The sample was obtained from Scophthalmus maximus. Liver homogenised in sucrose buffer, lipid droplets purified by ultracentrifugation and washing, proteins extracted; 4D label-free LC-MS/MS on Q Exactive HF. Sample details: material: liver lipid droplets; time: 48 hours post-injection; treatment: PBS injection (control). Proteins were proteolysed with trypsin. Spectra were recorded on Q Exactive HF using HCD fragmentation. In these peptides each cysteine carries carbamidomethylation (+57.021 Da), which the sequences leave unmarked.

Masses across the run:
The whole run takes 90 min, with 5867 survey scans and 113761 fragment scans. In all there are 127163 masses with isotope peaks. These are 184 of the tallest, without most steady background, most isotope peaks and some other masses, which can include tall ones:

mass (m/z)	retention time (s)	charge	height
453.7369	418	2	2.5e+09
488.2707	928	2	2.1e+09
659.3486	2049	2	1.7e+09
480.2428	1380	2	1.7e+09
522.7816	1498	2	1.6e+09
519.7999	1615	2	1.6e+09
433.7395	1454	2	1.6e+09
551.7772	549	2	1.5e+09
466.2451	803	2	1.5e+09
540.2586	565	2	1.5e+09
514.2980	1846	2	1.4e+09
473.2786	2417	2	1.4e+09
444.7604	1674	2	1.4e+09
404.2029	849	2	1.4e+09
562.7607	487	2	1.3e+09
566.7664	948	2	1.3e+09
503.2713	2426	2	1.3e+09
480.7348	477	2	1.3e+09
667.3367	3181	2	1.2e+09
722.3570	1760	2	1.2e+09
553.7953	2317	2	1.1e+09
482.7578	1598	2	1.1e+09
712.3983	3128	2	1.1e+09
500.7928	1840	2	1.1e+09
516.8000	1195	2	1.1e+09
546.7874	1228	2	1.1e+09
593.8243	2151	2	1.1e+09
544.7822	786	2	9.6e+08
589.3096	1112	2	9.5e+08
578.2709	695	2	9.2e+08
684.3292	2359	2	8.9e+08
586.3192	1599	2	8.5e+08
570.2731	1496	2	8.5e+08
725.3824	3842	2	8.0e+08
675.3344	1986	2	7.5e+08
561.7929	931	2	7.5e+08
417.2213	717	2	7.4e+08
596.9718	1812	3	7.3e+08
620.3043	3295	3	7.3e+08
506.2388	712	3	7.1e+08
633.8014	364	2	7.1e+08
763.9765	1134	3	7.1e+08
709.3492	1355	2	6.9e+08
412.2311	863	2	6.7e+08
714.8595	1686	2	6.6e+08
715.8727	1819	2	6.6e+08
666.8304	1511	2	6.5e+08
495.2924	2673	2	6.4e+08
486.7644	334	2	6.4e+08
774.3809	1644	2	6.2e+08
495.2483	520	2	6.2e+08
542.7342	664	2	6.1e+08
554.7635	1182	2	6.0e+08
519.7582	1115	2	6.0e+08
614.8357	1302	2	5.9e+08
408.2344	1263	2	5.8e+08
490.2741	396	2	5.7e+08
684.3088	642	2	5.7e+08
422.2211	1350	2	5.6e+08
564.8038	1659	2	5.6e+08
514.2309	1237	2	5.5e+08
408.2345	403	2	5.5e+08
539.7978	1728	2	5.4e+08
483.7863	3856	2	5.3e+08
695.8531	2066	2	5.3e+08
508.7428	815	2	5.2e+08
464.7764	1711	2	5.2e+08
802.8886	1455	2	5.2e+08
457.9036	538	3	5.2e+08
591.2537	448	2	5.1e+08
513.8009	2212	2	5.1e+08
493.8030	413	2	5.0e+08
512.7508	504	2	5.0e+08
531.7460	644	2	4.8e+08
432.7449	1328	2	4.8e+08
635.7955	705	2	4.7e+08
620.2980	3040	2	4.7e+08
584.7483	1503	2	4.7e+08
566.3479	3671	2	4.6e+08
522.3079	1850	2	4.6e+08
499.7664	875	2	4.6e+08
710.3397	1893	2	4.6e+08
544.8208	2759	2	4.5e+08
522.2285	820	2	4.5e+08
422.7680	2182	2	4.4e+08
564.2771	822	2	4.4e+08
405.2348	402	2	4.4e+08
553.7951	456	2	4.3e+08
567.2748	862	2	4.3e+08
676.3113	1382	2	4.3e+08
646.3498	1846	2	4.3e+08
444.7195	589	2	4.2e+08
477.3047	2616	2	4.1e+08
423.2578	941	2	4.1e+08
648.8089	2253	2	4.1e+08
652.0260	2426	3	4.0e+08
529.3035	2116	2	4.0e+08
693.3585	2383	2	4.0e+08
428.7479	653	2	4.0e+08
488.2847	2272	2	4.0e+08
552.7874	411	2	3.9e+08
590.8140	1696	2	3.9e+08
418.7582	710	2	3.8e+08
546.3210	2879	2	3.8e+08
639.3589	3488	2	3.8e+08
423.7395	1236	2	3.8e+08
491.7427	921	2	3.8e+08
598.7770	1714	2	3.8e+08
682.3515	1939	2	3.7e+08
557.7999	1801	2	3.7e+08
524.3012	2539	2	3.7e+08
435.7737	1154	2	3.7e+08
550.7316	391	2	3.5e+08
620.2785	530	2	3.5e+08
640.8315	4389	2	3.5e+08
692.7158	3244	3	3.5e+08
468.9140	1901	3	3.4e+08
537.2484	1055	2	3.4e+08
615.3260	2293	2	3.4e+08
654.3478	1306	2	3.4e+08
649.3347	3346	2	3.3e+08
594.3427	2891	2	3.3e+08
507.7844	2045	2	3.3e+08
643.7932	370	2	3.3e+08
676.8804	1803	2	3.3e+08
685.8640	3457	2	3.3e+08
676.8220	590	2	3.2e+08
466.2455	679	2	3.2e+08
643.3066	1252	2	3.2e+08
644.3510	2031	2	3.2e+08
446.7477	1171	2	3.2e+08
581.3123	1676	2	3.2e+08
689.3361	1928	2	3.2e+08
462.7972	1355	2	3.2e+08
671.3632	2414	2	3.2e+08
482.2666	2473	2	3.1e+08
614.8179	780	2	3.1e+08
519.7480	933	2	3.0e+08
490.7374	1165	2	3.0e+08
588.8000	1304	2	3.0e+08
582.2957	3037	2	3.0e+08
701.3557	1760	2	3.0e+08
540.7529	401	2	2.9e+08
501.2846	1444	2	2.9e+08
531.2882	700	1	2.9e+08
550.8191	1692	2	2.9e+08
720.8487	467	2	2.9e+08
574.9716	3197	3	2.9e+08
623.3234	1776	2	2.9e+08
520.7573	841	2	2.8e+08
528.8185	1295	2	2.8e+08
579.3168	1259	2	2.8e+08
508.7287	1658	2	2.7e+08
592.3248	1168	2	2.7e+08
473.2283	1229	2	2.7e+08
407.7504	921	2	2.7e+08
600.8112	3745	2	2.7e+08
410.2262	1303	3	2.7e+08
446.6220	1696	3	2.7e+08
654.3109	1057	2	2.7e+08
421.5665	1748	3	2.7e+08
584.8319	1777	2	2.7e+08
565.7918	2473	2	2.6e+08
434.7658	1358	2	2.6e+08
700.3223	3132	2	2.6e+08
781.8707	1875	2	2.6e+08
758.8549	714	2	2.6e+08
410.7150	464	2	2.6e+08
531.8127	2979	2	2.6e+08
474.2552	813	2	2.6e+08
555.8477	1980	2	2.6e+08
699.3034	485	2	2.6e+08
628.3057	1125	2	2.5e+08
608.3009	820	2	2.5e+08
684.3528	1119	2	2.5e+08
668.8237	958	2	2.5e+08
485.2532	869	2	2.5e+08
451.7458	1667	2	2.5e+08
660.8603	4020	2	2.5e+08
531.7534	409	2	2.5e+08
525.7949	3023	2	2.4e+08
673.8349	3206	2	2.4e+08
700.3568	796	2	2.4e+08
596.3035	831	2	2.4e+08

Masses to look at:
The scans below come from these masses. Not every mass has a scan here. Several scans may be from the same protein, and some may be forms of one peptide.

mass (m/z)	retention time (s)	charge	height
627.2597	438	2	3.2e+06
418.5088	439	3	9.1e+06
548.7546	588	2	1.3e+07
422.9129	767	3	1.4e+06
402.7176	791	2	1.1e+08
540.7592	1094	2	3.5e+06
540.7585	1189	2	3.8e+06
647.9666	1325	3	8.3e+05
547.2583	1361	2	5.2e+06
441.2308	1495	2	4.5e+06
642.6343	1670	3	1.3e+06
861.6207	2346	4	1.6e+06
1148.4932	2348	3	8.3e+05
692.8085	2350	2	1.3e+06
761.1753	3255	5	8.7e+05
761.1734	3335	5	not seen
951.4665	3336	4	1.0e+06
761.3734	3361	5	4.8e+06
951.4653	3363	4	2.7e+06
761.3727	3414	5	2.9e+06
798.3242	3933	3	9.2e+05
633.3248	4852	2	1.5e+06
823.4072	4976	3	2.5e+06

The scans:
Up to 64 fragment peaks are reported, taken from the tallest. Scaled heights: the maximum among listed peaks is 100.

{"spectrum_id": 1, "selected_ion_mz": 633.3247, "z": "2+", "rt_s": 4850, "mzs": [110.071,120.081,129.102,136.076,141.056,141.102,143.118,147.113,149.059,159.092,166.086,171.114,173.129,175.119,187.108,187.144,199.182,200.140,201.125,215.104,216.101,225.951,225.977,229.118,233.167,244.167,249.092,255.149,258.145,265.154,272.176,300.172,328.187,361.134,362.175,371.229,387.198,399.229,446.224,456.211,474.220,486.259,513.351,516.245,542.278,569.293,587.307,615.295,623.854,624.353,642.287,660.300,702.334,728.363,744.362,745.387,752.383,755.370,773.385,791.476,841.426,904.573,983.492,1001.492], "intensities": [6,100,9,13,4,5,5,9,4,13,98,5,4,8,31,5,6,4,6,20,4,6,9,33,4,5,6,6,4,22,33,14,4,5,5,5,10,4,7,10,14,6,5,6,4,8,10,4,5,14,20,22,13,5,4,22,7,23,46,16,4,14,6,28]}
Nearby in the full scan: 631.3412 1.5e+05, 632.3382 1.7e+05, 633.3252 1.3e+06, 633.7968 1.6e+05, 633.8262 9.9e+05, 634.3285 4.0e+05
Assignments:
- 166.086: y(1) +F
- 265.154: y(2) +V
- 300.172: b(2) +WI
- 387.198: b(3) +S
- 516.245: b(4) +E
- 660.300: b(6) +SG
- 773.385: b(7) +I
- 1001.492: b(9) +ID
- 362.175: y(3)-H2O
- 642.287: b(6)-H2O
- 755.370: b(7)-H2O
- 983.492: b(9)-H2O
- 272.176: a(2)
- 745.387: a(7)
- 143.118: int(GI-CO)
- 171.114: int(GI)
- 173.129: int(IS-CO)
- 187.108: int(DV-CO)
- 201.125: int(IS)
- 215.104: int(DV)
- 229.118: int(ID)
- 258.145: int(SGI)
- 328.187: int(IDV)
- 361.134: int(SESG)
- 371.229: int(SGII)
- 120.081: immonium F
- 159.092: immonium W
Peptide call: WISESGIIDVF (98%)
Protein: Neutral alpha-glucosidase AB (ganabb, A0A8D3DHY8)

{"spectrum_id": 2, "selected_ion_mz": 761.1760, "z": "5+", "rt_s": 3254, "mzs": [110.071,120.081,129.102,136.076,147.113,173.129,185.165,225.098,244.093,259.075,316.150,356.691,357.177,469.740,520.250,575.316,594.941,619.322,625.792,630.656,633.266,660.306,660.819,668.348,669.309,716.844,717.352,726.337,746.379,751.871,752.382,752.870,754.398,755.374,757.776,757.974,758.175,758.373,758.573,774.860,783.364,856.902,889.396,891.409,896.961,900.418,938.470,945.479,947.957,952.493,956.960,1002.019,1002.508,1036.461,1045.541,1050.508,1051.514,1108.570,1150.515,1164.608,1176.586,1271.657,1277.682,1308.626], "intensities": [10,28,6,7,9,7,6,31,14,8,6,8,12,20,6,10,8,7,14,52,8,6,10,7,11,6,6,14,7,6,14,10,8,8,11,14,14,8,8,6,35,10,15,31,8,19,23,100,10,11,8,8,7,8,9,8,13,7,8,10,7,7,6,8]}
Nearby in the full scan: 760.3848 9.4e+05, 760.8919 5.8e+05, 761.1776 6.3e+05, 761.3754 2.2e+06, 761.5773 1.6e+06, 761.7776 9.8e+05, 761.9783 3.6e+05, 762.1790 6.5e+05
Assignments:
- 575.316: y(5)
- 356.691: y(6)^2+ +H
- 938.470: y(8) +PE
- 469.740: y(8)^2+
- 1108.570: y(10) +GI
- 1271.657: y(11) +Y
- 754.398: y(13)^2+ +HV
- 896.961: y(16)^2+ +GVE
- 945.479: y(17)^2+ +P
- 630.656: y(17)^3+
- 1002.019: y(18)^2+ +L
- 668.348: y(18)^3+
- 1045.541: y(19)^2+ +S
- 746.379: y(20)^3+ +F
- 1176.586: y(21)^2+ +D
- 225.098: b(2) +SH
- 625.792: b(13)^2+
- 669.309: b(14)^2+ +S
- 783.364: b(16)^2+ +LD
- 856.902: b(17)^2+ +F
- 900.418: b(18)^2+ +S
- 956.960: b(19)^2+ +L
- 660.306: b(14)-H2O^2+
- 716.844: b(15)-H2O^2+
- 774.860: b(16)-NH3^2+
- 891.409: b(18)-H2O^2+
- 947.957: b(19)-H2O^2+
- 757.776: parent-NH3^5+
- 316.150: int(SLD)
- 520.250: int(PGVEH)
- 619.322: int(PGVEHV)
- 110.071: immonium H
- 120.081: immonium F
- 136.076: immonium Y
- 717.352: b(15)-H2O^2+ isotope
- 757.974: parent-NH3^5+ isotope
- 758.175: parent-NH3^5+ 2nd isotope
- 758.373: parent-NH3^5+ 3rd isotope
Peptide call: SHSDGKPNGPSSVSLDFSLPGVEHVYGIPEHADTLR (90%)
Protein: Neutral alpha-glucosidase AB (ganabb, A0A8D3DHY8)

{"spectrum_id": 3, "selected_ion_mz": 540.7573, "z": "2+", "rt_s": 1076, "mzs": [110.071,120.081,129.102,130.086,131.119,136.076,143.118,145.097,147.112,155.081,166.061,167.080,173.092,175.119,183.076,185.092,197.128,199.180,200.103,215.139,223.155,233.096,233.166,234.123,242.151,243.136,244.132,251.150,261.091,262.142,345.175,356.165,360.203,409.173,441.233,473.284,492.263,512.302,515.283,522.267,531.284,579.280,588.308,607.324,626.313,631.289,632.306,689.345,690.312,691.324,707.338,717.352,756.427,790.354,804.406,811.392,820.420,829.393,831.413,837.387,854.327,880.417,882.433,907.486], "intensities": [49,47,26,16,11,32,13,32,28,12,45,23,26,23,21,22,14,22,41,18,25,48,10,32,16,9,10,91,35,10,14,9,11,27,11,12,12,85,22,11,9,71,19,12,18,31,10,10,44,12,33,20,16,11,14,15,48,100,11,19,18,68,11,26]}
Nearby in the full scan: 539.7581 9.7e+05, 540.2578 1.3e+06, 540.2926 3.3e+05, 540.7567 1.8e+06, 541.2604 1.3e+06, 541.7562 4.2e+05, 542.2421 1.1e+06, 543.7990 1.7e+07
Assignments:
- 147.112: y(1) +K
- 262.142: y(2) +D
- 409.173: y(3) +M[+15.9949]
- 522.267: y(4) +I
- 579.280: y(5) +G
- 707.338: y(6) +Q
- 820.420: y(7) +L
- 261.091: b(2) +EM
- 129.102: y(1)-H2O
- 130.086: y(1)-NH3
- 244.132: y(2)-H2O
- 345.175: y(3)-CH4SO
- 515.283: y(5)-CH4SO
- 690.312: y(6)-NH3
- 756.427: y(7)-CH4SO
- 356.165: b(3)-H2O
- 233.096: a(2)
Peptide call: EMLQGIM[+15.9949]DK (99%)
Protein: Neutral alpha-glucosidase AB (ganabb, A0A8D3DHY8)

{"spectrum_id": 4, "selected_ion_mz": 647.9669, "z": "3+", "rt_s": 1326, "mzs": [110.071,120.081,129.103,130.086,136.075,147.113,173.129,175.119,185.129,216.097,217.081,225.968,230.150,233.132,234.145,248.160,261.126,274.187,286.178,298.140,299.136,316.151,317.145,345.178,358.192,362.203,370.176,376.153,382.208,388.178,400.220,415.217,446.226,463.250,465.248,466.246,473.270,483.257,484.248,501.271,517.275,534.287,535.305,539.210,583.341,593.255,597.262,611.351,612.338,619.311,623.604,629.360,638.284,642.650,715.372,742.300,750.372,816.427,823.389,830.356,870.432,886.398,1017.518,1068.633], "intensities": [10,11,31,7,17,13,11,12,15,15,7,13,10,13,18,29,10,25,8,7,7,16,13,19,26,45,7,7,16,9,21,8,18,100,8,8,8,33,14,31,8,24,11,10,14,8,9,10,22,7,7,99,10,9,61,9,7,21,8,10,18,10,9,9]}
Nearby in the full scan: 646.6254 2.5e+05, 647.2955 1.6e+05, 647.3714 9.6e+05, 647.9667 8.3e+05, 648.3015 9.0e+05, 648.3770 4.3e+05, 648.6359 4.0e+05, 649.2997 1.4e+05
Assignments:
- 175.119: y(1) +R
- 274.187: y(2) +V
- 715.372: y(6)
- 358.192: y(6)^2+
- 816.427: y(7) +T
- 261.126: b(2) +M[+15.9949]L
- 376.153: b(3) +D
- 638.284: b(5) +YV
- 233.132: a(2)
- 136.075: immonium Y
Peptide call: M[+15.9949]LDYVQGSSETPQTDVR (99%)
Protein: Neutral alpha-glucosidase AB (ganabb, A0A8D3DHY8)

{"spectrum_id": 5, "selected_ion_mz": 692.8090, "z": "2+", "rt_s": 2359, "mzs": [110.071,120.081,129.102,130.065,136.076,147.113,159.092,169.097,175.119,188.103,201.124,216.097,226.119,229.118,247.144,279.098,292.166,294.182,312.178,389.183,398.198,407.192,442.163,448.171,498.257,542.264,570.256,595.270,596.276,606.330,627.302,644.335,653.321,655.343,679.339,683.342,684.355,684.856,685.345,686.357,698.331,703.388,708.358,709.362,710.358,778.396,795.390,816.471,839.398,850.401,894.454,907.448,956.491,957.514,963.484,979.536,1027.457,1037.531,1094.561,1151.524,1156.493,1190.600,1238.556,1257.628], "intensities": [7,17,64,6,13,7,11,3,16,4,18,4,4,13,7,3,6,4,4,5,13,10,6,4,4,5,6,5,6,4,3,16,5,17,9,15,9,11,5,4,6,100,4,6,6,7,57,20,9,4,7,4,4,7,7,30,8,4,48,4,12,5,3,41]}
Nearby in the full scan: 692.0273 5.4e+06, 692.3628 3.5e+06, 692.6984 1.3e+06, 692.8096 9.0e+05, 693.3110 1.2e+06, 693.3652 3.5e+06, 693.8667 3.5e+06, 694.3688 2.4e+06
Assignments:
- 147.113: y(1) +K
- 294.182: y(2) +F
- 653.321: y(5) +EET
- 839.398: y(6) +W
- 1027.457: y(8) +GM
- 1156.493: y(9) +E
- 229.118: b(2) +VE
- 129.102: y(1)-H2O
- 201.124: a(2)
- 120.081: immonium F
- 159.092: immonium W
Peptide call: VEEGMWEETFK (90%)
Protein: Neutral alpha-glucosidase AB (ganabb, A0A8D3DHY8)
Probable second peptide in the scan: KYDYIPNFAVR, charge 2, m/z 693.36; its peaks: y(1) 175.119, b(2) 292.166, b(3) 407.192, b(4) 570.256, b(5) 683.342, y(6) 703.388, y(7) 816.471, y(8) 979.536, y(9) 1094.561, y(10) 1257.628

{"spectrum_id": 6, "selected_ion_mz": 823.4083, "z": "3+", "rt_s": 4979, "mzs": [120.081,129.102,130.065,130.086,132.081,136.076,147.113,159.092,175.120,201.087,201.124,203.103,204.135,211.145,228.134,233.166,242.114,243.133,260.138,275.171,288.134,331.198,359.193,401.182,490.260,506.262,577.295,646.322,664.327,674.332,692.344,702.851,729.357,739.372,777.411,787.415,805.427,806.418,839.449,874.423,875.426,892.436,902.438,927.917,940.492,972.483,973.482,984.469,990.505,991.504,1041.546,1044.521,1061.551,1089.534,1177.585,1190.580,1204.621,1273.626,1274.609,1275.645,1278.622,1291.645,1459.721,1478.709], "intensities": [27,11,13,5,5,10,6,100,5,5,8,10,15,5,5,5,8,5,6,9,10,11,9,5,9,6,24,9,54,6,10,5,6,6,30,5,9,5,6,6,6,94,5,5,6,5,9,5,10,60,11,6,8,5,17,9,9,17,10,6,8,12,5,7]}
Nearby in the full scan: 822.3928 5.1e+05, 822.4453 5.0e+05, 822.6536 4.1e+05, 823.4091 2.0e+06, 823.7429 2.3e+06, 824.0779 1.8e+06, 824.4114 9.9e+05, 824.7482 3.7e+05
Assignments:
- 147.113: y(1) +K
- 204.135: y(2) +G
- 275.171: y(3) +A
- 490.260: y(5) +NT
- 577.295: y(6) +S
- 664.327: y(7) +S
- 777.411: y(8) +I
- 892.436: y(9) +D
- 991.504: y(10) +V
- 1177.585: y(11) +W
- 1278.622: y(12) +T
- 1478.709: y(14) +AE
- 203.103: b(2) +TT
- 359.193: b(4) +GV
- 506.262: b(5) +F
- 692.344: b(6) +W
- 805.427: b(7) +L
- 990.505: b(9) +NA
- 1061.551: b(10) +A
- 1190.580: b(11) +E
- 1291.645: b(12) +T
- 129.102: y(1)-H2O
- 130.086: y(1)-NH3
- 646.322: y(7)-H2O
- 874.423: y(9)-H2O
- 242.114: b(3)-H2O
- 674.332: b(6)-H2O
- 787.415: b(7)-H2O
- 902.438: b(8)-NH3
- 972.483: b(9)-H2O
- 973.482: b(9)-NH3
- 1044.521: b(10)-NH3
- 1273.626: b(12)-H2O
- 1274.609: b(12)-NH3
- 1459.721: b(13)-H2O
- 331.198: a(4)
- 201.087: int(AE)
- 201.124: int(IS)
- 228.134: int(LN)
- 260.138: int(TW-CO)
- 288.134: int(TW)
- 401.182: int(WVD)
- 120.081: immonium F
- 159.092: immonium W
- 875.426: y(9)-H2O isotope
Peptide call: TTGVFWLNAAETWVDISSNTAGK (99%)
Protein: Neutral alpha-glucosidase AB (ganabb, A0A8D3DHY8)

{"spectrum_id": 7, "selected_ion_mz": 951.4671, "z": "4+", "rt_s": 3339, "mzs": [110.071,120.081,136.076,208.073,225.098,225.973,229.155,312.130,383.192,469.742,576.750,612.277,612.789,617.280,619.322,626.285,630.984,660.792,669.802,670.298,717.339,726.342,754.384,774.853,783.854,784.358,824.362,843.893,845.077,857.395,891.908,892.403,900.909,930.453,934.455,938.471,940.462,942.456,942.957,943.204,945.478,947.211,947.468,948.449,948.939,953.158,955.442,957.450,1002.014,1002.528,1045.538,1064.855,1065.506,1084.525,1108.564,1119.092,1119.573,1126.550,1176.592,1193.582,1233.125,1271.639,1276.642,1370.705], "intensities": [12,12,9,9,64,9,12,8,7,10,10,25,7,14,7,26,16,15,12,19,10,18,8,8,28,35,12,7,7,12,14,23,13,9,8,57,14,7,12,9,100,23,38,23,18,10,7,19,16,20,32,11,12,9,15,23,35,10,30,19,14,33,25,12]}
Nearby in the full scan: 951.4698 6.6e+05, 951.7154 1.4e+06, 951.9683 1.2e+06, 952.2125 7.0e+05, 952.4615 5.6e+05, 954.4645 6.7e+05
Relative to scan 2, this peptide measures about 1.00 Da heavier. Shared peaks include that scan's y(8)^2+, y(10), y(11), y(13)^2+, y(17)^2+, y(18)^2+, y(19)^2+ and y(21)^2+. Moved by the same mass, divided by the ion's charge: scan 2's b(13)^2+ to 626.285, b(14)^2+ to 669.802, b(16)^2+ to 783.854, b(17)^2+ to 857.395, b(18)^2+ to 900.909.
Assignments:
- 938.471: y(8)
- 469.742: y(8)^2+
- 1108.564: y(10) +GI
- 1271.639: y(11) +Y
- 1370.705: y(12) +V
- 754.384: y(13)^2+ +H
- 945.478: y(17)^2+
- 1002.014: y(18)^2+ +L
- 1045.538: y(19)^2+ +S
- 1176.592: y(21)^2+ +DF
- 1233.125: y(22)^2+ +L
- 1276.642: y(23)^2+ +S
- 1193.582: y(34)^3+
- 225.098: b(2) +SH
- 312.130: b(3) +S
- 612.277: b(6) +DGK
- 824.362: b(8) +PN[+0.9840]
- 576.750: b(12)^2+
- 626.285: b(13)^2+ +V
- 669.802: b(14)^2+ +S
- 726.342: b(15)^2+ +L
- 783.854: b(16)^2+ +D
- 857.395: b(17)^2+ +F
- 900.909: b(18)^2+ +S
- 957.450: b(19)^2+ +L
- 617.280: b(13)-H2O^2+
- 660.792: b(14)-H2O^2+
- 717.339: b(15)-H2O^2+
- 774.853: b(16)-H2O^2+
- 891.908: b(18)-H2O^2+
- 892.403: b(18)-NH3^2+
- 948.449: b(19)-H2O^2+
- 948.939: b(19)-NH3^2+
- 947.211: parent-NH3^4+
- 383.192: int(PGVE)
- 619.322: int(PGVEHV)
- 110.071: immonium H
- 120.081: immonium F
- 136.076: immonium Y
- 784.358: b(16)^2+ isotope
- 947.468: parent-NH3^4+ isotope
Peptide call: SHSDGKPN[+0.9840]GPSSVSLDFSLPGVEHVYGIPEHADTLR (85%)
Protein: Neutral alpha-glucosidase AB (ganabb, A0A8D3DHY8)

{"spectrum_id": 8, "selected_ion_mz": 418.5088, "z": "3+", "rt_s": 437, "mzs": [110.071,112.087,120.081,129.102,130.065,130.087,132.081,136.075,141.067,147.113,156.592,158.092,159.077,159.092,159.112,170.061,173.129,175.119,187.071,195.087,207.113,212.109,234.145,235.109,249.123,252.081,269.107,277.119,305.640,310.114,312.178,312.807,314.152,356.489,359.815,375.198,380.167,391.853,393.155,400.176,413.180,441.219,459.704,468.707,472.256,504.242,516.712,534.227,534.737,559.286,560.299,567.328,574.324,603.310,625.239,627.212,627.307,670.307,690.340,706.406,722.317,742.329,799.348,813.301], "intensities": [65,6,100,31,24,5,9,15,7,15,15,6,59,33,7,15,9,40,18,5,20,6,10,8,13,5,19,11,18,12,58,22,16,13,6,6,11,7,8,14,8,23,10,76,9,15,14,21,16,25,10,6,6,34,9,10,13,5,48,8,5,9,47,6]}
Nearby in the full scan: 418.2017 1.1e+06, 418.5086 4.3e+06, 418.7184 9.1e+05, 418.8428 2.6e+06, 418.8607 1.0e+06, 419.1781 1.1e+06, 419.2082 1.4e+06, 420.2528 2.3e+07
Assignments:
- 175.119: y(1) +R
- 312.178: y(2) +H
- 156.592: y(2)^2+
- 441.219: y(3) +E
- 627.307: y(4) +W
- 314.152: y(4)^2+
- 742.329: y(5) +D
- 799.348: y(6) +G
- 400.176: y(6)^2+
- 468.707: y(7)^2+ +H
- 312.807: y(7)^3+
- 534.227: y(8)^2+ +M
- 356.489: y(8)^3+
- 380.167: y(9)^3+ +A
- 187.071: b(2) +DA
- 627.212: b(6)
- 813.301: b(7) +W
- 158.092: y(1)-NH3
- 212.109: y(3)-H2O^2+
- 305.640: y(4)-NH3^2+
- 459.704: y(7)-H2O^2+
- 159.077: a(2)
- 195.087: int(HG)
- 269.107: int(MH)
- 310.114: int(HGD)
- 110.071: immonium H
- 112.087: immonium R-NH3
- 159.092: immonium W
Peptide call: DAMHGDWEHR (99%)
Protein: Neutral alpha-glucosidase AB (ganabb, A0A8D3DHY8)
Probable second peptide in the scan: FSVENNK, charge 2, m/z 419.21; its peaks: y(1) 147.113, b(2) 235.109, y(3) 375.198, y(4) 504.242, y(5) 603.310, y(6) 690.340

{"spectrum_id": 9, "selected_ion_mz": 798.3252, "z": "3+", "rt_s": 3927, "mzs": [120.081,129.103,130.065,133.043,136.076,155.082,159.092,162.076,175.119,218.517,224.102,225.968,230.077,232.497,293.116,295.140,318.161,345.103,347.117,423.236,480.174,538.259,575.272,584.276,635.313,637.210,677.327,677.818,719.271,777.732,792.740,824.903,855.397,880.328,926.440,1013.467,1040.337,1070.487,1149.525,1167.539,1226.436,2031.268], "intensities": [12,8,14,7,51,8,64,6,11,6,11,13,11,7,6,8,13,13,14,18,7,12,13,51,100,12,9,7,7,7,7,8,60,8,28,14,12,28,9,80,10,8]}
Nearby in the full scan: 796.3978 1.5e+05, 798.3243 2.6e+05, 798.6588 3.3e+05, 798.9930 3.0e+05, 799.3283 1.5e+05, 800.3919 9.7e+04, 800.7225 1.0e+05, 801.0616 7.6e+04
Assignments:
- 175.119: y(1) +R
- 423.236: y(3) +FT
- 538.259: y(4) +D
- 635.313: y(5) +P
- 318.161: y(5)^2+
- 855.397: y(7) +GY
- 926.440: y(8) +A
- 1013.467: y(9) +S
- 1070.487: y(10) +G
- 1167.539: y(11) +P
- 584.276: y(11)^2+
- 230.077: b(3) +DGG
- 345.103: b(4) +D
- 637.210: b(6) +YE
- 1040.337: b(9) +GWC
- 1226.436: b(10) +W
- 1149.525: y(11)-H2O
- 575.272: y(11)-H2O^2+
- 155.082: int(PG)
- 347.117: int(WC)
- 120.081: immonium F
- 133.043: immonium C(cam)
- 136.076: immonium Y
- 159.092: immonium W
Peptide call: DGGDYEGWCWPGSAGYPDFTR (99%)
Protein: Neutral alpha-glucosidase AB (ganabb, A0A8D3DHY8)

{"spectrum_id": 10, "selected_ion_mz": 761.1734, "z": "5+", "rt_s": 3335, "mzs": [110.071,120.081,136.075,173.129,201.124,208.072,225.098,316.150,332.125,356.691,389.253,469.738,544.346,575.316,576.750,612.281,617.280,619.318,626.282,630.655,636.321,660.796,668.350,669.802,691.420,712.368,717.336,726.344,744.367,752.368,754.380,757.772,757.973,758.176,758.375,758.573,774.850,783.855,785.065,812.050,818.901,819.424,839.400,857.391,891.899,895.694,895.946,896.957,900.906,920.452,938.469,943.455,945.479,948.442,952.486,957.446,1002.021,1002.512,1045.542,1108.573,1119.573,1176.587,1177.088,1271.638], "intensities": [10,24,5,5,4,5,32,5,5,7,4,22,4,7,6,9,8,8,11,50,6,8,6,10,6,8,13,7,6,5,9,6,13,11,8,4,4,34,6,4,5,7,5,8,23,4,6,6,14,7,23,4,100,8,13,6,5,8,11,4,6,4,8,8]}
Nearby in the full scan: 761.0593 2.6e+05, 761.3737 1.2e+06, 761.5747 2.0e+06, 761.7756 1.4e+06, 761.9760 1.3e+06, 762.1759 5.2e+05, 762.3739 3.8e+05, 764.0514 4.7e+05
Same precursor as scan 2. Shared peaks include scan 2's y(13)^2+, y(16)^2+, y(17)^2+, y(17)^3+, y(18)^2+, y(18)^3+, y(19)^2+ and y(21)^2+.
Assignments:
- 389.253: y(3) +TLR
- 575.316: y(5) +AD
- 712.368: y(6) +H
- 356.691: y(6)^2+
- 938.469: y(8) +PE
- 469.738: y(8)^2+
- 1108.573: y(10) +GI
- 1271.638: y(11) +Y
- 636.321: y(11)^2+
- 754.380: y(13)^2+ +HV
- 818.901: y(14)^2+ +E
- 896.957: y(16)^2+ +GV
- 945.479: y(17)^2+ +P
- 630.655: y(17)^3+
- 1002.021: y(18)^2+ +L
- 668.350: y(18)^3+
- 1045.542: y(19)^2+ +S
- 1176.587: y(21)^2+ +DF
- 225.098: b(2) +SH
- 612.281: b(6)
- 920.452: y(8)-H2O
- 617.280: b(13)-NH3^2+
- 660.796: b(14)-NH3^2+
- 717.336: b(15)-NH3^2+
- 774.850: b(16)-NH3^2+
- 891.899: b(18)-NH3^2+
- 948.442: b(19)-NH3^2+
- 757.772: parent-NH3^5+
- 173.129: int(SL-CO)
- 201.124: int(SL)
- 316.150: int(SLD)
- 619.318: int(PGVEHV)
- 110.071: immonium H
- 120.081: immonium F
- 136.075: immonium Y
- 757.973: parent-NH3^5+ isotope
- 758.176: parent-NH3^5+ 2nd isotope
- 758.375: parent-NH3^5+ 3rd isotope
- 1177.088: y(21)^2+ isotope
Peptide call: SHSDGKPNGPSSVSLDFSLPGVEHVYGIPEHADTLR (90%)
Protein: Neutral alpha-glucosidase AB (ganabb, A0A8D3DHY8)

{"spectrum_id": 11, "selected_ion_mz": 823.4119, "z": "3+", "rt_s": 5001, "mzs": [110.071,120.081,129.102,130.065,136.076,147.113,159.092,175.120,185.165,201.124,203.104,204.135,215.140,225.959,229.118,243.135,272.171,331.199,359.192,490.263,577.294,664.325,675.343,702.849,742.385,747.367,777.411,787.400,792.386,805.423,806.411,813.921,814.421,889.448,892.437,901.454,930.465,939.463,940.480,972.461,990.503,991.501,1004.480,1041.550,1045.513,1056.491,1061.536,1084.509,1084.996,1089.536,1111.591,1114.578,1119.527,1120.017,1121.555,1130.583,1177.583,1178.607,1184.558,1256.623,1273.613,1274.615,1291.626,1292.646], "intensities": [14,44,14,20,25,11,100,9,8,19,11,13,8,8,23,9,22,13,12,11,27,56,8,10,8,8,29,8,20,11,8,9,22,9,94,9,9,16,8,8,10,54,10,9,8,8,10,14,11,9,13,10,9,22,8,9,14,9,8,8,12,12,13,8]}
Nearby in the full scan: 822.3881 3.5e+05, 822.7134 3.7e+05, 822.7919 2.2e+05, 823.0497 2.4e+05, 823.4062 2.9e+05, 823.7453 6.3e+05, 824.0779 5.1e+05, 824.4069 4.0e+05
The same precursor as scan 6 and at about the same time. Shared peaks include scan 6's y(2), y(5), y(6), y(7), y(8), y(9), y(10) and y(11).
Assignments:
- 147.113: y(1) +K
- 204.135: y(2) +G
- 490.263: y(5) +NTA
- 577.294: y(6) +S
- 664.325: y(7) +S
- 777.411: y(8) +I
- 892.437: y(9) +D
- 991.501: y(10) +V
- 1177.583: y(11) +W
- 203.104: b(2) +TT
- 359.192: b(4) +GV
- 805.423: b(7) +FWL
- 990.503: b(9) +NA
- 1061.536: b(10) +A
- 1291.626: b(12) +ET
- 129.102: y(1)-H2O
- 901.454: b(8)-H2O
- 1273.613: b(12)-H2O
- 1274.615: b(12)-NH3
- 331.199: a(4)
- 201.124: int(IS)
- 229.118: int(DI)
- 120.081: immonium F
- 159.092: immonium W
Peptide call: TTGVFWLNAAETWVDISSNTAGK (99%)
Protein: Neutral alpha-glucosidase AB (ganabb, A0A8D3DHY8)

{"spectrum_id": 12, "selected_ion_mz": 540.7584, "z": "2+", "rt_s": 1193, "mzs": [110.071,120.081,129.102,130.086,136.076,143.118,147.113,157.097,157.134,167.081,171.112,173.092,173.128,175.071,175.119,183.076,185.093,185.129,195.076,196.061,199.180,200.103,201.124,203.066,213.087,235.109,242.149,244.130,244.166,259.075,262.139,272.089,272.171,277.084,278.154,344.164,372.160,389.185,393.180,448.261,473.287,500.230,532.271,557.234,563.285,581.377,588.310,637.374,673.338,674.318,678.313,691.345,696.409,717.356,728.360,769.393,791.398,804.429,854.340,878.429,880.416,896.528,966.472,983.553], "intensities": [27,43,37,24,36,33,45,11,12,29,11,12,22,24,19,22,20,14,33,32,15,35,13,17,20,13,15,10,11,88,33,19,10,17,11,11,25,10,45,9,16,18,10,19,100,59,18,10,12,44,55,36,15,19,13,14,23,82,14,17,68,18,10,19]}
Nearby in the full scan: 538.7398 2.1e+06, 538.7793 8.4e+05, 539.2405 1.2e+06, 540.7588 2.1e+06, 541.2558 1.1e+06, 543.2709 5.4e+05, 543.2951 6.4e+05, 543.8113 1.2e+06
Assignments:
- 147.113: y(1) +K
- 262.139: y(2) +D
- 393.180: y(3) +M
- 563.285: y(5) +GI
- 691.345: y(6) +Q
- 804.429: y(7) +L
- 277.084: b(2) +EM[+15.9949]
- 129.102: y(1)-H2O
- 130.086: y(1)-NH3
- 244.130: y(2)-H2O
- 673.338: y(6)-H2O
- 674.318: y(6)-NH3
- 213.087: b(2)-CH4SO
- 259.075: b(2)-H2O
- 372.160: b(3)-H2O
- 557.234: b(5)-H2O
- 389.185: int(M[+15.9949]LQ)
Peptide call: EM[+15.9949]LQGIMDK (99%)
Protein: Neutral alpha-glucosidase AB (ganabb, A0A8D3DHY8)

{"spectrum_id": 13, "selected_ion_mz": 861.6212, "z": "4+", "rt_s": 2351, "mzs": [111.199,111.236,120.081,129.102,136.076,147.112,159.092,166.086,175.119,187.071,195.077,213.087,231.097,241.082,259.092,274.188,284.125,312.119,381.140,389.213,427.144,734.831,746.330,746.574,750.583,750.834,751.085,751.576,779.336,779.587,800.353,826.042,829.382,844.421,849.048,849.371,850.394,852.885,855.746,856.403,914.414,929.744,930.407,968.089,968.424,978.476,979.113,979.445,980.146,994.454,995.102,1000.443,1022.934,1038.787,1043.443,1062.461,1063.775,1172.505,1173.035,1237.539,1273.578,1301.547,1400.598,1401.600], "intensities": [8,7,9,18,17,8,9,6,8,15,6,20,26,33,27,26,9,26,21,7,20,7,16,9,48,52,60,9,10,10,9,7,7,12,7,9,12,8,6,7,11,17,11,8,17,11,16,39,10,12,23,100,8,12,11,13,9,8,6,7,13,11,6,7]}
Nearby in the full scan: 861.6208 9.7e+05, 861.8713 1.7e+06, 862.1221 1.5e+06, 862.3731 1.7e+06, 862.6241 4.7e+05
Assignments:
- 147.112: y(1) +K
- 1043.443: y(8)
- 1172.505: y(9) +E
- 1301.547: y(10) +E
- 1400.598: y(11) +V
- 829.382: y(13)^2+ +EK
- 1022.934: y(16)^2+ +EEE
- 1173.035: y(19)^2+ +TAK
- 1237.539: y(20)^2+ +E
- 849.048: y(21)^3+ +A
- 929.744: y(23)^3+ +NQ
- 968.089: y(24)^3+ +D
- 1000.443: y(25)^3+ +P
- 1038.787: y(26)^3+ +D
- 779.336: y(26)^4+
- 1062.461: y(27)^3+ +A
- 259.092: b(2) +EE
- 129.102: y(1)-H2O
- 968.424: y(7)-H2O
- 979.445: y(8)-CH4SO
- 241.082: b(2)-H2O
- 312.119: b(3)-H2O
- 427.144: b(4)-H2O
- 231.097: a(2)
- 284.125: int(ADP)
- 120.081: immonium F
- 159.092: immonium W
- 779.587: y(26)^4+ isotope
- 1401.600: y(11) isotope
Peptide call: EEADPDNQAETAKEEEEKVEEGM[+15.9949]WEETFK (99%)
Protein: Neutral alpha-glucosidase AB (ganabb, A0A8D3DHY8)

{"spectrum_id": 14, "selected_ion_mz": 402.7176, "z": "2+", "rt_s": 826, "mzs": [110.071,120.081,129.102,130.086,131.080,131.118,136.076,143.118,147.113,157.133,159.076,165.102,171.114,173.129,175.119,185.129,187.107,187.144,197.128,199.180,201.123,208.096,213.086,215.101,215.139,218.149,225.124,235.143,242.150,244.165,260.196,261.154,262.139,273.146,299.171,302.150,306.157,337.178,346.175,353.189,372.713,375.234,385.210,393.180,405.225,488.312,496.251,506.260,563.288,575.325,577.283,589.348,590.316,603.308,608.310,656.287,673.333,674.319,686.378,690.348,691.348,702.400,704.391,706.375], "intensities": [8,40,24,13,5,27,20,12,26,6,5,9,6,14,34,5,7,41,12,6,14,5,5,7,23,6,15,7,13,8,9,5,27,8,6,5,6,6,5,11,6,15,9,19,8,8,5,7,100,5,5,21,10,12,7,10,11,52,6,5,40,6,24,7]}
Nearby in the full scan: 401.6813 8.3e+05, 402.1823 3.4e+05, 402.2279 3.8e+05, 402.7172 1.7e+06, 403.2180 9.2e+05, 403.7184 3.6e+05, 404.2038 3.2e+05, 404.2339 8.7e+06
Assignments:
- 147.113: y(1) +K
- 262.139: y(2) +D
- 393.180: y(3) +M
- 506.260: y(4) +L
- 563.288: y(5) +G
- 691.348: y(6) +Q
- 346.175: y(6)^2+
- 242.150: b(2) +IQ
- 299.171: b(3) +G
- 129.102: y(1)-H2O
- 130.086: y(1)-NH3
- 673.333: y(6)-H2O
- 674.319: y(6)-NH3
- 225.124: b(2)-NH3
- 302.150: int(GLM)
Peptide call: IQGLMDK (45%) / LQGIMDK (45%)
Protein: Neutral alpha-glucosidase AB (ganabb, A0A8D3DHY8)

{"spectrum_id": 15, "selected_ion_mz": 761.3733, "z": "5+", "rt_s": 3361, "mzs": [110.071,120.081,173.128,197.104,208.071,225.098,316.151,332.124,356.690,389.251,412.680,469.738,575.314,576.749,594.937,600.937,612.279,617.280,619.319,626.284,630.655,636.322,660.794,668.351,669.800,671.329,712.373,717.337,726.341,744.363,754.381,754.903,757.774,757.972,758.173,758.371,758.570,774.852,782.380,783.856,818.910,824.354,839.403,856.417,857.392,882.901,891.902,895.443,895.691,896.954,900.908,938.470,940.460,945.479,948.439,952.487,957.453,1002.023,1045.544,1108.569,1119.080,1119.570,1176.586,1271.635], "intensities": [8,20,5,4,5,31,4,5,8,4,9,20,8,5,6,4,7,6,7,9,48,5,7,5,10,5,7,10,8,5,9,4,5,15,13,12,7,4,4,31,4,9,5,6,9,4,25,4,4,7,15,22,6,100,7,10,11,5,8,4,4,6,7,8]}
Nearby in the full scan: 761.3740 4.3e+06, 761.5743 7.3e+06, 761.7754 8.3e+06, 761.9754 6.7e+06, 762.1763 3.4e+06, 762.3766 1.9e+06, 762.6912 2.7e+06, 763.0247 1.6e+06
Same neutral mass as scan 7, in a different charge state and at about the same time. Recurring here: that scan's y(8)^2+, y(10), y(11), y(13)^2+, y(17)^2+, y(18)^2+, y(19)^2+ and y(21)^2+.
Assignments:
- 389.251: y(3) +TLR
- 575.314: y(5) +AD
- 712.373: y(6) +H
- 356.690: y(6)^2+
- 938.470: y(8) +PE
- 469.738: y(8)^2+
- 1108.569: y(10) +GI
- 1271.635: y(11) +Y
- 636.322: y(11)^2+
- 754.381: y(13)^2+ +HV
- 818.910: y(14)^2+ +E
- 896.954: y(16)^2+ +GV
- 945.479: y(17)^2+ +P
- 630.655: y(17)^3+
- 1002.023: y(18)^2+ +L
- 668.351: y(18)^3+
- 1045.544: y(19)^2+ +S
- 1119.080: y(20)^2+ +F
- 1176.586: y(21)^2+ +D
- 225.098: b(2) +SH
- 612.279: b(6)
- 824.354: b(8) +PN[+0.9840]
- 412.680: b(8)^2+
- 576.749: b(12)^2+
- 626.284: b(13)^2+ +V
- 669.800: b(14)^2+ +S
- 726.341: b(15)^2+ +L
- 783.856: b(16)^2+ +D
- 857.392: b(17)^2+ +F
- 900.908: b(18)^2+ +S
- 600.937: b(18)^3+
- 957.453: b(19)^2+ +L
- 617.280: b(13)-H2O^2+
- 660.794: b(14)-H2O^2+
- 717.337: b(15)-H2O^2+
- 774.852: b(16)-H2O^2+
- 891.902: b(18)-H2O^2+
- 948.439: b(19)-H2O^2+
- 197.104: a(2)
- 757.774: parent-H2O^5+
- 757.972: parent-NH3^5+
- 316.151: int(SLD)
- 619.319: int(PGVEHV)
- 110.071: immonium H
- 120.081: immonium F
- 758.173: parent-NH3^5+ isotope
- 758.371: parent-NH3^5+ 2nd isotope
- 758.570: parent-NH3^5+ 3rd isotope
Peptide call: SHSDGKPN[+0.9840]GPSSVSLDFSLPGVEHVYGIPEHADTLR (95%)
Protein: Neutral alpha-glucosidase AB (ganabb, A0A8D3DHY8)

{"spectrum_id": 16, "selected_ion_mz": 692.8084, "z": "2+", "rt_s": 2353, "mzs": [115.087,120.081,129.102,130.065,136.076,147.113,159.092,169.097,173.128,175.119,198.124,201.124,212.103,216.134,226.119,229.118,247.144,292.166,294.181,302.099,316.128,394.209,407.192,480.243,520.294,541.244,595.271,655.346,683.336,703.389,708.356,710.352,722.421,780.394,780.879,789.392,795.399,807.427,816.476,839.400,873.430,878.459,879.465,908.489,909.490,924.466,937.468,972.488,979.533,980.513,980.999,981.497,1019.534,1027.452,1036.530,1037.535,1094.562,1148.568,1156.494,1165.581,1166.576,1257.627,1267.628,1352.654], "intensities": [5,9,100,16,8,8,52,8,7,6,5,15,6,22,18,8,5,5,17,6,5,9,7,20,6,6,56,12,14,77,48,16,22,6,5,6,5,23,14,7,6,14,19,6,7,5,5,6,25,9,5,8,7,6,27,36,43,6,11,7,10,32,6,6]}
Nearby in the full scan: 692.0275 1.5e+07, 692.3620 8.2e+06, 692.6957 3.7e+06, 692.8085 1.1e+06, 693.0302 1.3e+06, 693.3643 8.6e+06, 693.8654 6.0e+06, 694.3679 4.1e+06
The same precursor as scan 5 and at about the same time. Recurring here: scan 5's b(2), y(1), y(2), y(6), y(8) and y(9).
Assignments:
- 147.113: y(1) +K
- 294.181: y(2) +F
- 839.400: y(6)
- 1027.452: y(8) +GM
- 1156.494: y(9) +E
- 229.118: b(2) +VE
- 129.102: y(1)-H2O
- 201.124: a(2)
- 120.081: immonium F
- 159.092: immonium W
Peptide call: VEEGMWEETFK (90%)
Protein: Neutral alpha-glucosidase AB (ganabb, A0A8D3DHY8)
Probable second peptide in the scan: KYDYIPNFAVR, charge 2, m/z 693.36; its peaks: y(1) 175.119, b(2) 292.166, b(3) 407.192, b(5) 683.336, y(6) 703.389, b(6) 780.394, y(7) 816.476, y(8) 979.533, y(9) 1094.562, y(10) 1257.627

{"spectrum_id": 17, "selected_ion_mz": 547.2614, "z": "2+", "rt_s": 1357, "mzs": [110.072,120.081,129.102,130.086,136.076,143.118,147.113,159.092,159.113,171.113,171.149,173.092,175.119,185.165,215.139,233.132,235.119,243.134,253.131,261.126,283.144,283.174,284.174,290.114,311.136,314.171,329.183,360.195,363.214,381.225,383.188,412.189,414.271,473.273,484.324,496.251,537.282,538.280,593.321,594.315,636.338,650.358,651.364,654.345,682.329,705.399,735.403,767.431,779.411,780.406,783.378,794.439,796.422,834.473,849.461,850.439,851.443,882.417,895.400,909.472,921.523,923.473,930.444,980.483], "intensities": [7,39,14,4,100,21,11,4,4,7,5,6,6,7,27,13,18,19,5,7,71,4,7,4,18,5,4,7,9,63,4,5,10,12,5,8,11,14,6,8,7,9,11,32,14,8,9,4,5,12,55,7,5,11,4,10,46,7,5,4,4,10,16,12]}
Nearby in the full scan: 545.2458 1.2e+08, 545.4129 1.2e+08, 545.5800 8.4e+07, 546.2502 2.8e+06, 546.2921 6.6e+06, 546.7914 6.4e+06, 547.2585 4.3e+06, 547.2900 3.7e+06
Assignments:
- 147.113: y(1) +K
- 284.174: y(2) +H
- 381.225: y(3) +P
- 496.251: y(4) +D
- 682.329: y(5) +W
- 783.378: y(6) +T
- 930.444: y(7) +F
- 311.136: b(2) +YF
- 412.189: b(3) +T
- 129.102: y(1)-H2O
- 130.086: y(1)-NH3
- 363.214: y(3)-H2O
- 383.188: y(6)-H2O^2+
- 283.144: a(2)
- 235.119: int(PH)
- 110.072: immonium H
- 120.081: immonium F
- 136.076: immonium Y
- 159.092: immonium W
Peptide call: YFTWDPHK (99%)
Protein: Neutral alpha-glucosidase AB (ganabb, A0A8D3DHY8)
Probable second peptide in the scan: LEAEIAQYR, charge 2, m/z 546.79; its peaks: y(1) 175.119, b(2) 243.134, b(3) 314.171, y(4) 537.282, y(5) 650.358, y(7) 850.439

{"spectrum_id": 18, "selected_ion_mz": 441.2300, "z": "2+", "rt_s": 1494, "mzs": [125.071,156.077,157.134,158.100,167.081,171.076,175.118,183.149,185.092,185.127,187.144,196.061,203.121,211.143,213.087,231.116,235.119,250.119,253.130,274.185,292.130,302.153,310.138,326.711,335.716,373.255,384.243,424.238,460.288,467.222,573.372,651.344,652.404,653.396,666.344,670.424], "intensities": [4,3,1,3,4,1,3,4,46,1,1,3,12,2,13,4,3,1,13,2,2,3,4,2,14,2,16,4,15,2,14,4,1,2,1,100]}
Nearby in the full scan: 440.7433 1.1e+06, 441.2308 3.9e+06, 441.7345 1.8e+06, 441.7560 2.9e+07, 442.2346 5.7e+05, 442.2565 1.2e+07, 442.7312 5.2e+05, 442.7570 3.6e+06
Assignments:
- 156.077: y(1) +H
- 253.130: y(2) +P
- 467.222: y(4) +VD
- 651.344: y(6) +AI
- 231.116: b(2) +MV
- 302.153: b(3) +A
- 235.119: y(2)-H2O
- 203.121: a(2)
Peptide call: MVAIVDPH (80%)
Protein: Neutral alpha-glucosidase AB (ganabb, A0A8D3DHY8), if the peptide is right

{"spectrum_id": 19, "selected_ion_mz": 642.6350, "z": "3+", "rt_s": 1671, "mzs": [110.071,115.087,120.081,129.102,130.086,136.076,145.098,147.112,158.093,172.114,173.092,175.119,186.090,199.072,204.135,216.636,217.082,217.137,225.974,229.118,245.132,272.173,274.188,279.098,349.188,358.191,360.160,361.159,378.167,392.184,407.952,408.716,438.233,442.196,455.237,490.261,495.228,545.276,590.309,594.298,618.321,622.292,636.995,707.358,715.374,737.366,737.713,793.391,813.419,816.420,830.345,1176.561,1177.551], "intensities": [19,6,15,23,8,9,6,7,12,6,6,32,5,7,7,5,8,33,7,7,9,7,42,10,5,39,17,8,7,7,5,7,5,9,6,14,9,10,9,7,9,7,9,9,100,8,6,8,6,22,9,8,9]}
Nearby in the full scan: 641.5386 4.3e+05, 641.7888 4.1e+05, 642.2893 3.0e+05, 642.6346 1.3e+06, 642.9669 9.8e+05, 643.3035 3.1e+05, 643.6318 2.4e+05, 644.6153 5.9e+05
Relative to scan 4, the neutral mass is about 16.00 Da lighter. Recurring here: scan 4's y(1), y(2), y(6), y(6)^2+ and y(7). Shifted by that mass: scan 4's b(2) to 245.132, b(3) to 360.160, b(5) to 622.292.
Assignments:
- 175.119: y(1) +R
- 274.188: y(2) +V
- 490.261: y(4) +TD
- 618.321: y(5) +Q
- 715.374: y(6) +P
- 358.191: y(6)^2+
- 816.420: y(7) +T
- 408.716: y(7)^2+
- 1176.561: y(11)
- 245.132: b(2) +ML
- 360.160: b(3) +D
- 622.292: b(5) +YV
- 158.093: y(1)-NH3
- 349.188: y(6)-H2O^2+
- 217.137: a(2)
- 594.298: a(5)
- 199.072: int(SE-H2O)
- 217.082: int(SE)
- 229.118: int(LD)
- 279.098: int(DY)
- 378.167: int(DYV)
- 392.184: int(LDY)
- 442.196: int(PQTD)
- 136.076: immonium Y
Peptide call: MLDYVQGSSETPQTDVR (99%)
Protein: Neutral alpha-glucosidase AB (ganabb, A0A8D3DHY8)

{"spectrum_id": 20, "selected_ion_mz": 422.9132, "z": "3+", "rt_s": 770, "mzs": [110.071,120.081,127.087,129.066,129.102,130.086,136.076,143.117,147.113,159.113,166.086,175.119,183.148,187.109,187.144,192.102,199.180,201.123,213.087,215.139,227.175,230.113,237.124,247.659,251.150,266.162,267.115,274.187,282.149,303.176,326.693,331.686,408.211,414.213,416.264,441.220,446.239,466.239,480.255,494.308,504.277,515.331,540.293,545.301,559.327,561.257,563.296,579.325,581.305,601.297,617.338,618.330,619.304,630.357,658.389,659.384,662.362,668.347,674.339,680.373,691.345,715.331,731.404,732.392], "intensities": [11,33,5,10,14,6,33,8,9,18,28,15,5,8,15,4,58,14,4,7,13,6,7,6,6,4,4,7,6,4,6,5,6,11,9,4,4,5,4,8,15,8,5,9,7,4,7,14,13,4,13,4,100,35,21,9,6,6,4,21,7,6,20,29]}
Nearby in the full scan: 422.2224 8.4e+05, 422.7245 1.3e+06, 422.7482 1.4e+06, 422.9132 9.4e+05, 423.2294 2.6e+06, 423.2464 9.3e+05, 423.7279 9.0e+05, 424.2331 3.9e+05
Assignments:
- 147.113: y(1) +K
- 494.308: y(4) +PHI
- 247.659: y(4)^2+
- 446.239: b(4)
- 559.327: b(5) +I
- 658.389: b(6) +V
- 504.277: b(9)^2+ +DPH
- 129.102: y(1)-H2O
- 130.086: y(1)-NH3
- 110.071: immonium H
Peptide call: KM[+15.9949]VAIVDPHIK (90%)
Protein: Neutral alpha-glucosidase AB (ganabb, A0A8D3DHY8)
Probable second peptide in the scan: LTDVIQR, charge 2, m/z 422.75; its peaks: y(1) 175.119, b(2) 215.139, y(2) 303.176, y(3) 416.264, y(4) 515.331, y(5) 630.357, y(6) 731.404

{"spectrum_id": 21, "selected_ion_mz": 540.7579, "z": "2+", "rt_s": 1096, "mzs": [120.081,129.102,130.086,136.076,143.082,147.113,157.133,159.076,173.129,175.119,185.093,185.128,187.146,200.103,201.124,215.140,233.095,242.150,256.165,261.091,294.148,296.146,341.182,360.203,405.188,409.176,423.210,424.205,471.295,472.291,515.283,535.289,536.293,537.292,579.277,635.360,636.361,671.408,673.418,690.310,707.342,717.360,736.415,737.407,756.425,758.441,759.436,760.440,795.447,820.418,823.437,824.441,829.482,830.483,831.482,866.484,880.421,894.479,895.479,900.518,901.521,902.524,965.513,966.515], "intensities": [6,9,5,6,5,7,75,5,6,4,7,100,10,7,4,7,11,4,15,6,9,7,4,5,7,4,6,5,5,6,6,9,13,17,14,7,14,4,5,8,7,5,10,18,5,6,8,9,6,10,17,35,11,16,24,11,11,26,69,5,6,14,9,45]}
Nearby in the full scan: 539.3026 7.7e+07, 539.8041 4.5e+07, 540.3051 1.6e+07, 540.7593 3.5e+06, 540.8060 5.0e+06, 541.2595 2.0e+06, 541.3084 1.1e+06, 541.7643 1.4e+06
Same precursor as scan 3 and at about the same time. Recurring here: that scan's b(2), y(1), y(3), y(5), y(6) and y(7).
Assignments:
- 147.113: y(1) +K
- 409.176: y(3) +M[+15.9949]D
- 579.277: y(5) +GI
- 707.342: y(6) +Q
- 820.418: y(7) +L
- 261.091: b(2) +EM
- 129.102: y(1)-H2O
- 130.086: y(1)-NH3
- 515.283: y(5)-CH4SO
- 690.310: y(6)-NH3
- 756.425: y(7)-CH4SO
- 233.095: a(2)
Peptide call: EMLQGIM[+15.9949]DK (90%)
Protein: Neutral alpha-glucosidase AB (ganabb, A0A8D3DHY8)

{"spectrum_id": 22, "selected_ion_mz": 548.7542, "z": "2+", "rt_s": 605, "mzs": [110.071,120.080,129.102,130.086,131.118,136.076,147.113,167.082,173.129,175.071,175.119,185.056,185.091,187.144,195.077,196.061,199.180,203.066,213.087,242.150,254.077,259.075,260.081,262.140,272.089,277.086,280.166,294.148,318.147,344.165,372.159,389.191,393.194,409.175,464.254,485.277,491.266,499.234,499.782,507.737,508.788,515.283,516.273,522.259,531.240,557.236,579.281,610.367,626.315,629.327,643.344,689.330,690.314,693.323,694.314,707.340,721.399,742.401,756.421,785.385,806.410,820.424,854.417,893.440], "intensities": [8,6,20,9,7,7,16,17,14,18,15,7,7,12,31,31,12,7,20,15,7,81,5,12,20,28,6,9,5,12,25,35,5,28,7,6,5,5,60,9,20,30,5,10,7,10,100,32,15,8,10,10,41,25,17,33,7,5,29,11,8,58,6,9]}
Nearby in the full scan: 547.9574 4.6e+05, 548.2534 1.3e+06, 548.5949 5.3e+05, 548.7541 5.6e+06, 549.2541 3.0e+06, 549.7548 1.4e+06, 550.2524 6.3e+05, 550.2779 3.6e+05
Relative to scan 12, this peptide measures about 15.99 Da heavier. The peaks in common include scan 12's b(2), y(1) and y(2). Shifted by that mass: scan 12's y(3) to 409.175, y(5) to 579.281, y(6) to 707.340, y(7) to 820.424.
Assignments:
- 147.113: y(1) +K
- 262.140: y(2) +D
- 409.175: y(3) +M[+15.9949]
- 522.259: y(4) +I
- 579.281: y(5) +G
- 707.340: y(6) +Q
- 820.424: y(7) +L
- 277.086: b(2) +EM[+15.9949]
- 129.102: y(1)-H2O
- 130.086: y(1)-NH3
- 515.283: y(5)-CH4SO
- 643.344: y(6)-CH4SO
- 689.330: y(6)-H2O
- 690.314: y(6)-NH3
- 756.421: y(7)-CH4SO
- 213.087: b(2)-CH4SO
- 259.075: b(2)-H2O
- 372.159: b(3)-H2O
- 557.236: b(5)-H2O
- 318.147: int(GIM[+15.9949])
Peptide call: EM[+15.9949]LQGIM[+15.9949]DK (99%)
Protein: Neutral alpha-glucosidase AB (ganabb, A0A8D3DHY8)

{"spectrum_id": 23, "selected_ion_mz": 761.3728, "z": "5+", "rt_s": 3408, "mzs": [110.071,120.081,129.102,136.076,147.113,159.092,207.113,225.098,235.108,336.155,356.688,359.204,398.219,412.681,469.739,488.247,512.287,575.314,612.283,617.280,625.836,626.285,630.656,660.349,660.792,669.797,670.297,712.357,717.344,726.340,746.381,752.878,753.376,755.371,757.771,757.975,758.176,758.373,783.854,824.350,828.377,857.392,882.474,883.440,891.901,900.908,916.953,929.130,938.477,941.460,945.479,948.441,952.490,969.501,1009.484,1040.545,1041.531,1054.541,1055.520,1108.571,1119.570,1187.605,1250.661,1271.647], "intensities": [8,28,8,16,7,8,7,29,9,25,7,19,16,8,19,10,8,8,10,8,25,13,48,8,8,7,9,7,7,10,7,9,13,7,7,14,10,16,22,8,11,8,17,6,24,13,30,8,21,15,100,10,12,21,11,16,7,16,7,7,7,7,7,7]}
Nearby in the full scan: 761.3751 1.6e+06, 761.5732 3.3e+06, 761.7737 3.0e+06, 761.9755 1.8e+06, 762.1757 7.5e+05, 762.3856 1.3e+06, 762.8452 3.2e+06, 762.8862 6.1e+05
Same precursor as scan 15. Recurring here: that scan's y(5), y(6)^2+, y(8), y(8)^2+, y(10), y(11), y(17)^2+ and y(17)^3+.
Assignments:
- 575.314: y(5)
- 356.688: y(6)^2+ +H
- 938.477: y(8) +PE
- 469.739: y(8)^2+
- 1108.571: y(10) +GI
- 1271.647: y(11) +Y
- 945.479: y(17)^2+
- 630.656: y(17)^3+
- 746.381: y(20)^3+ +FSL
- 225.098: b(2) +SH
- 612.283: b(6)
- 824.350: b(8) +PN[+0.9840]
- 412.681: b(8)^2+
- 626.285: b(13)^2+
- 669.797: b(14)^2+ +S
- 726.340: b(15)^2+ +L
- 783.854: b(16)^2+ +D
- 857.392: b(17)^2+ +F
- 900.908: b(18)^2+ +S
- 617.280: b(13)-H2O^2+
- 660.792: b(14)-H2O^2+
- 717.344: b(15)-H2O^2+
- 891.901: b(18)-H2O^2+
- 948.441: b(19)-H2O^2+
- 757.771: parent-H2O^5+
- 757.975: parent-NH3^5+
- 207.113: int(FS-CO)
- 235.108: int(FS)
- 110.071: immonium H
- 120.081: immonium F
- 136.076: immonium Y
- 670.297: b(14)^2+ isotope
- 758.176: parent-NH3^5+ isotope
- 758.373: parent-NH3^5+ 2nd isotope
Peptide call: SHSDGKPN[+0.9840]GPSSVSLDFSLPGVEHVYGIPEHADTLR (85%)
Protein: Neutral alpha-glucosidase AB (ganabb, A0A8D3DHY8)

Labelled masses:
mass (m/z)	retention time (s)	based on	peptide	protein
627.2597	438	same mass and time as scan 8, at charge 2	DAMHGDWEHR	ganabb
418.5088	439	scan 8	DAMHGDWEHR	ganabb
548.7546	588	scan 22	EM[+15.9949]LQGIM[+15.9949]DK	ganabb
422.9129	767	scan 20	KM[+15.9949]VAIVDPHIK	ganabb
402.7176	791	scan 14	IQGLMDK (I or L uncertain)	ganabb
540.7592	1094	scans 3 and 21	EMLQGIM[+15.9949]DK	ganabb
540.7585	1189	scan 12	EM[+15.9949]LQGIMDK	ganabb
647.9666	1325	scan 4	M[+15.9949]LDYVQGSSETPQTDVR	ganabb
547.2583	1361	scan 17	YFTWDPHK	ganabb
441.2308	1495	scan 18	MVAIVDPH (uncertain)	ganabb, if the peptide is right
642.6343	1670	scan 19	MLDYVQGSSETPQTDVR	ganabb
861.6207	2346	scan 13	EEADPDNQAETAKEEEEKVEEGM[+15.9949]WEETFK	ganabb
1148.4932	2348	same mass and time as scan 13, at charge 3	EEADPDNQAETAKEEEEKVEEGM[+15.9949]WEETFK	ganabb
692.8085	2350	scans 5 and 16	VEEGMWEETFK	ganabb
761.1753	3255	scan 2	SHSDGKPNGPSSVSLDFSLPGVEHVYGIPEHADTLR	ganabb
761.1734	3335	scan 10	SHSDGKPNGPSSVSLDFSLPGVEHVYGIPEHADTLR	ganabb
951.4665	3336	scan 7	SHSDGKPN[+0.9840]GPSSVSLDFSLPGVEHVYGIPEHADTLR	ganabb
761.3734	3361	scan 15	SHSDGKPN[+0.9840]GPSSVSLDFSLPGVEHVYGIPEHADTLR	ganabb
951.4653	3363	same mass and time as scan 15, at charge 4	SHSDGKPN[+0.9840]GPSSVSLDFSLPGVEHVYGIPEHADTLR	ganabb
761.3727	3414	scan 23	SHSDGKPN[+0.9840]GPSSVSLDFSLPGVEHVYGIPEHADTLR	ganabb
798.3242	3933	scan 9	DGGDYEGWCWPGSAGYPDFTR	ganabb
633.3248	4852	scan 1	WISESGIIDVF	ganabb
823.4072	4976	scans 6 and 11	TTGVFWLNAAETWVDISSNTAGK	ganabb

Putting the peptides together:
- Scans 1, 2, 3, 4, 5, 6, 7, 8, 9, 10, 11, 12, 13, 14, 15, 16, 17, 19, 20, 21, 22 and 23: 12 peptides of Neutral alpha-glucosidase AB (ganabb, A0A8D3DHY8). These scans cover residues 228-292, 335-357, 363-390, 463-470, 476-484, 487-497, 519-539 and 584-593 of its 967 residues. Scan 18 may belong here too.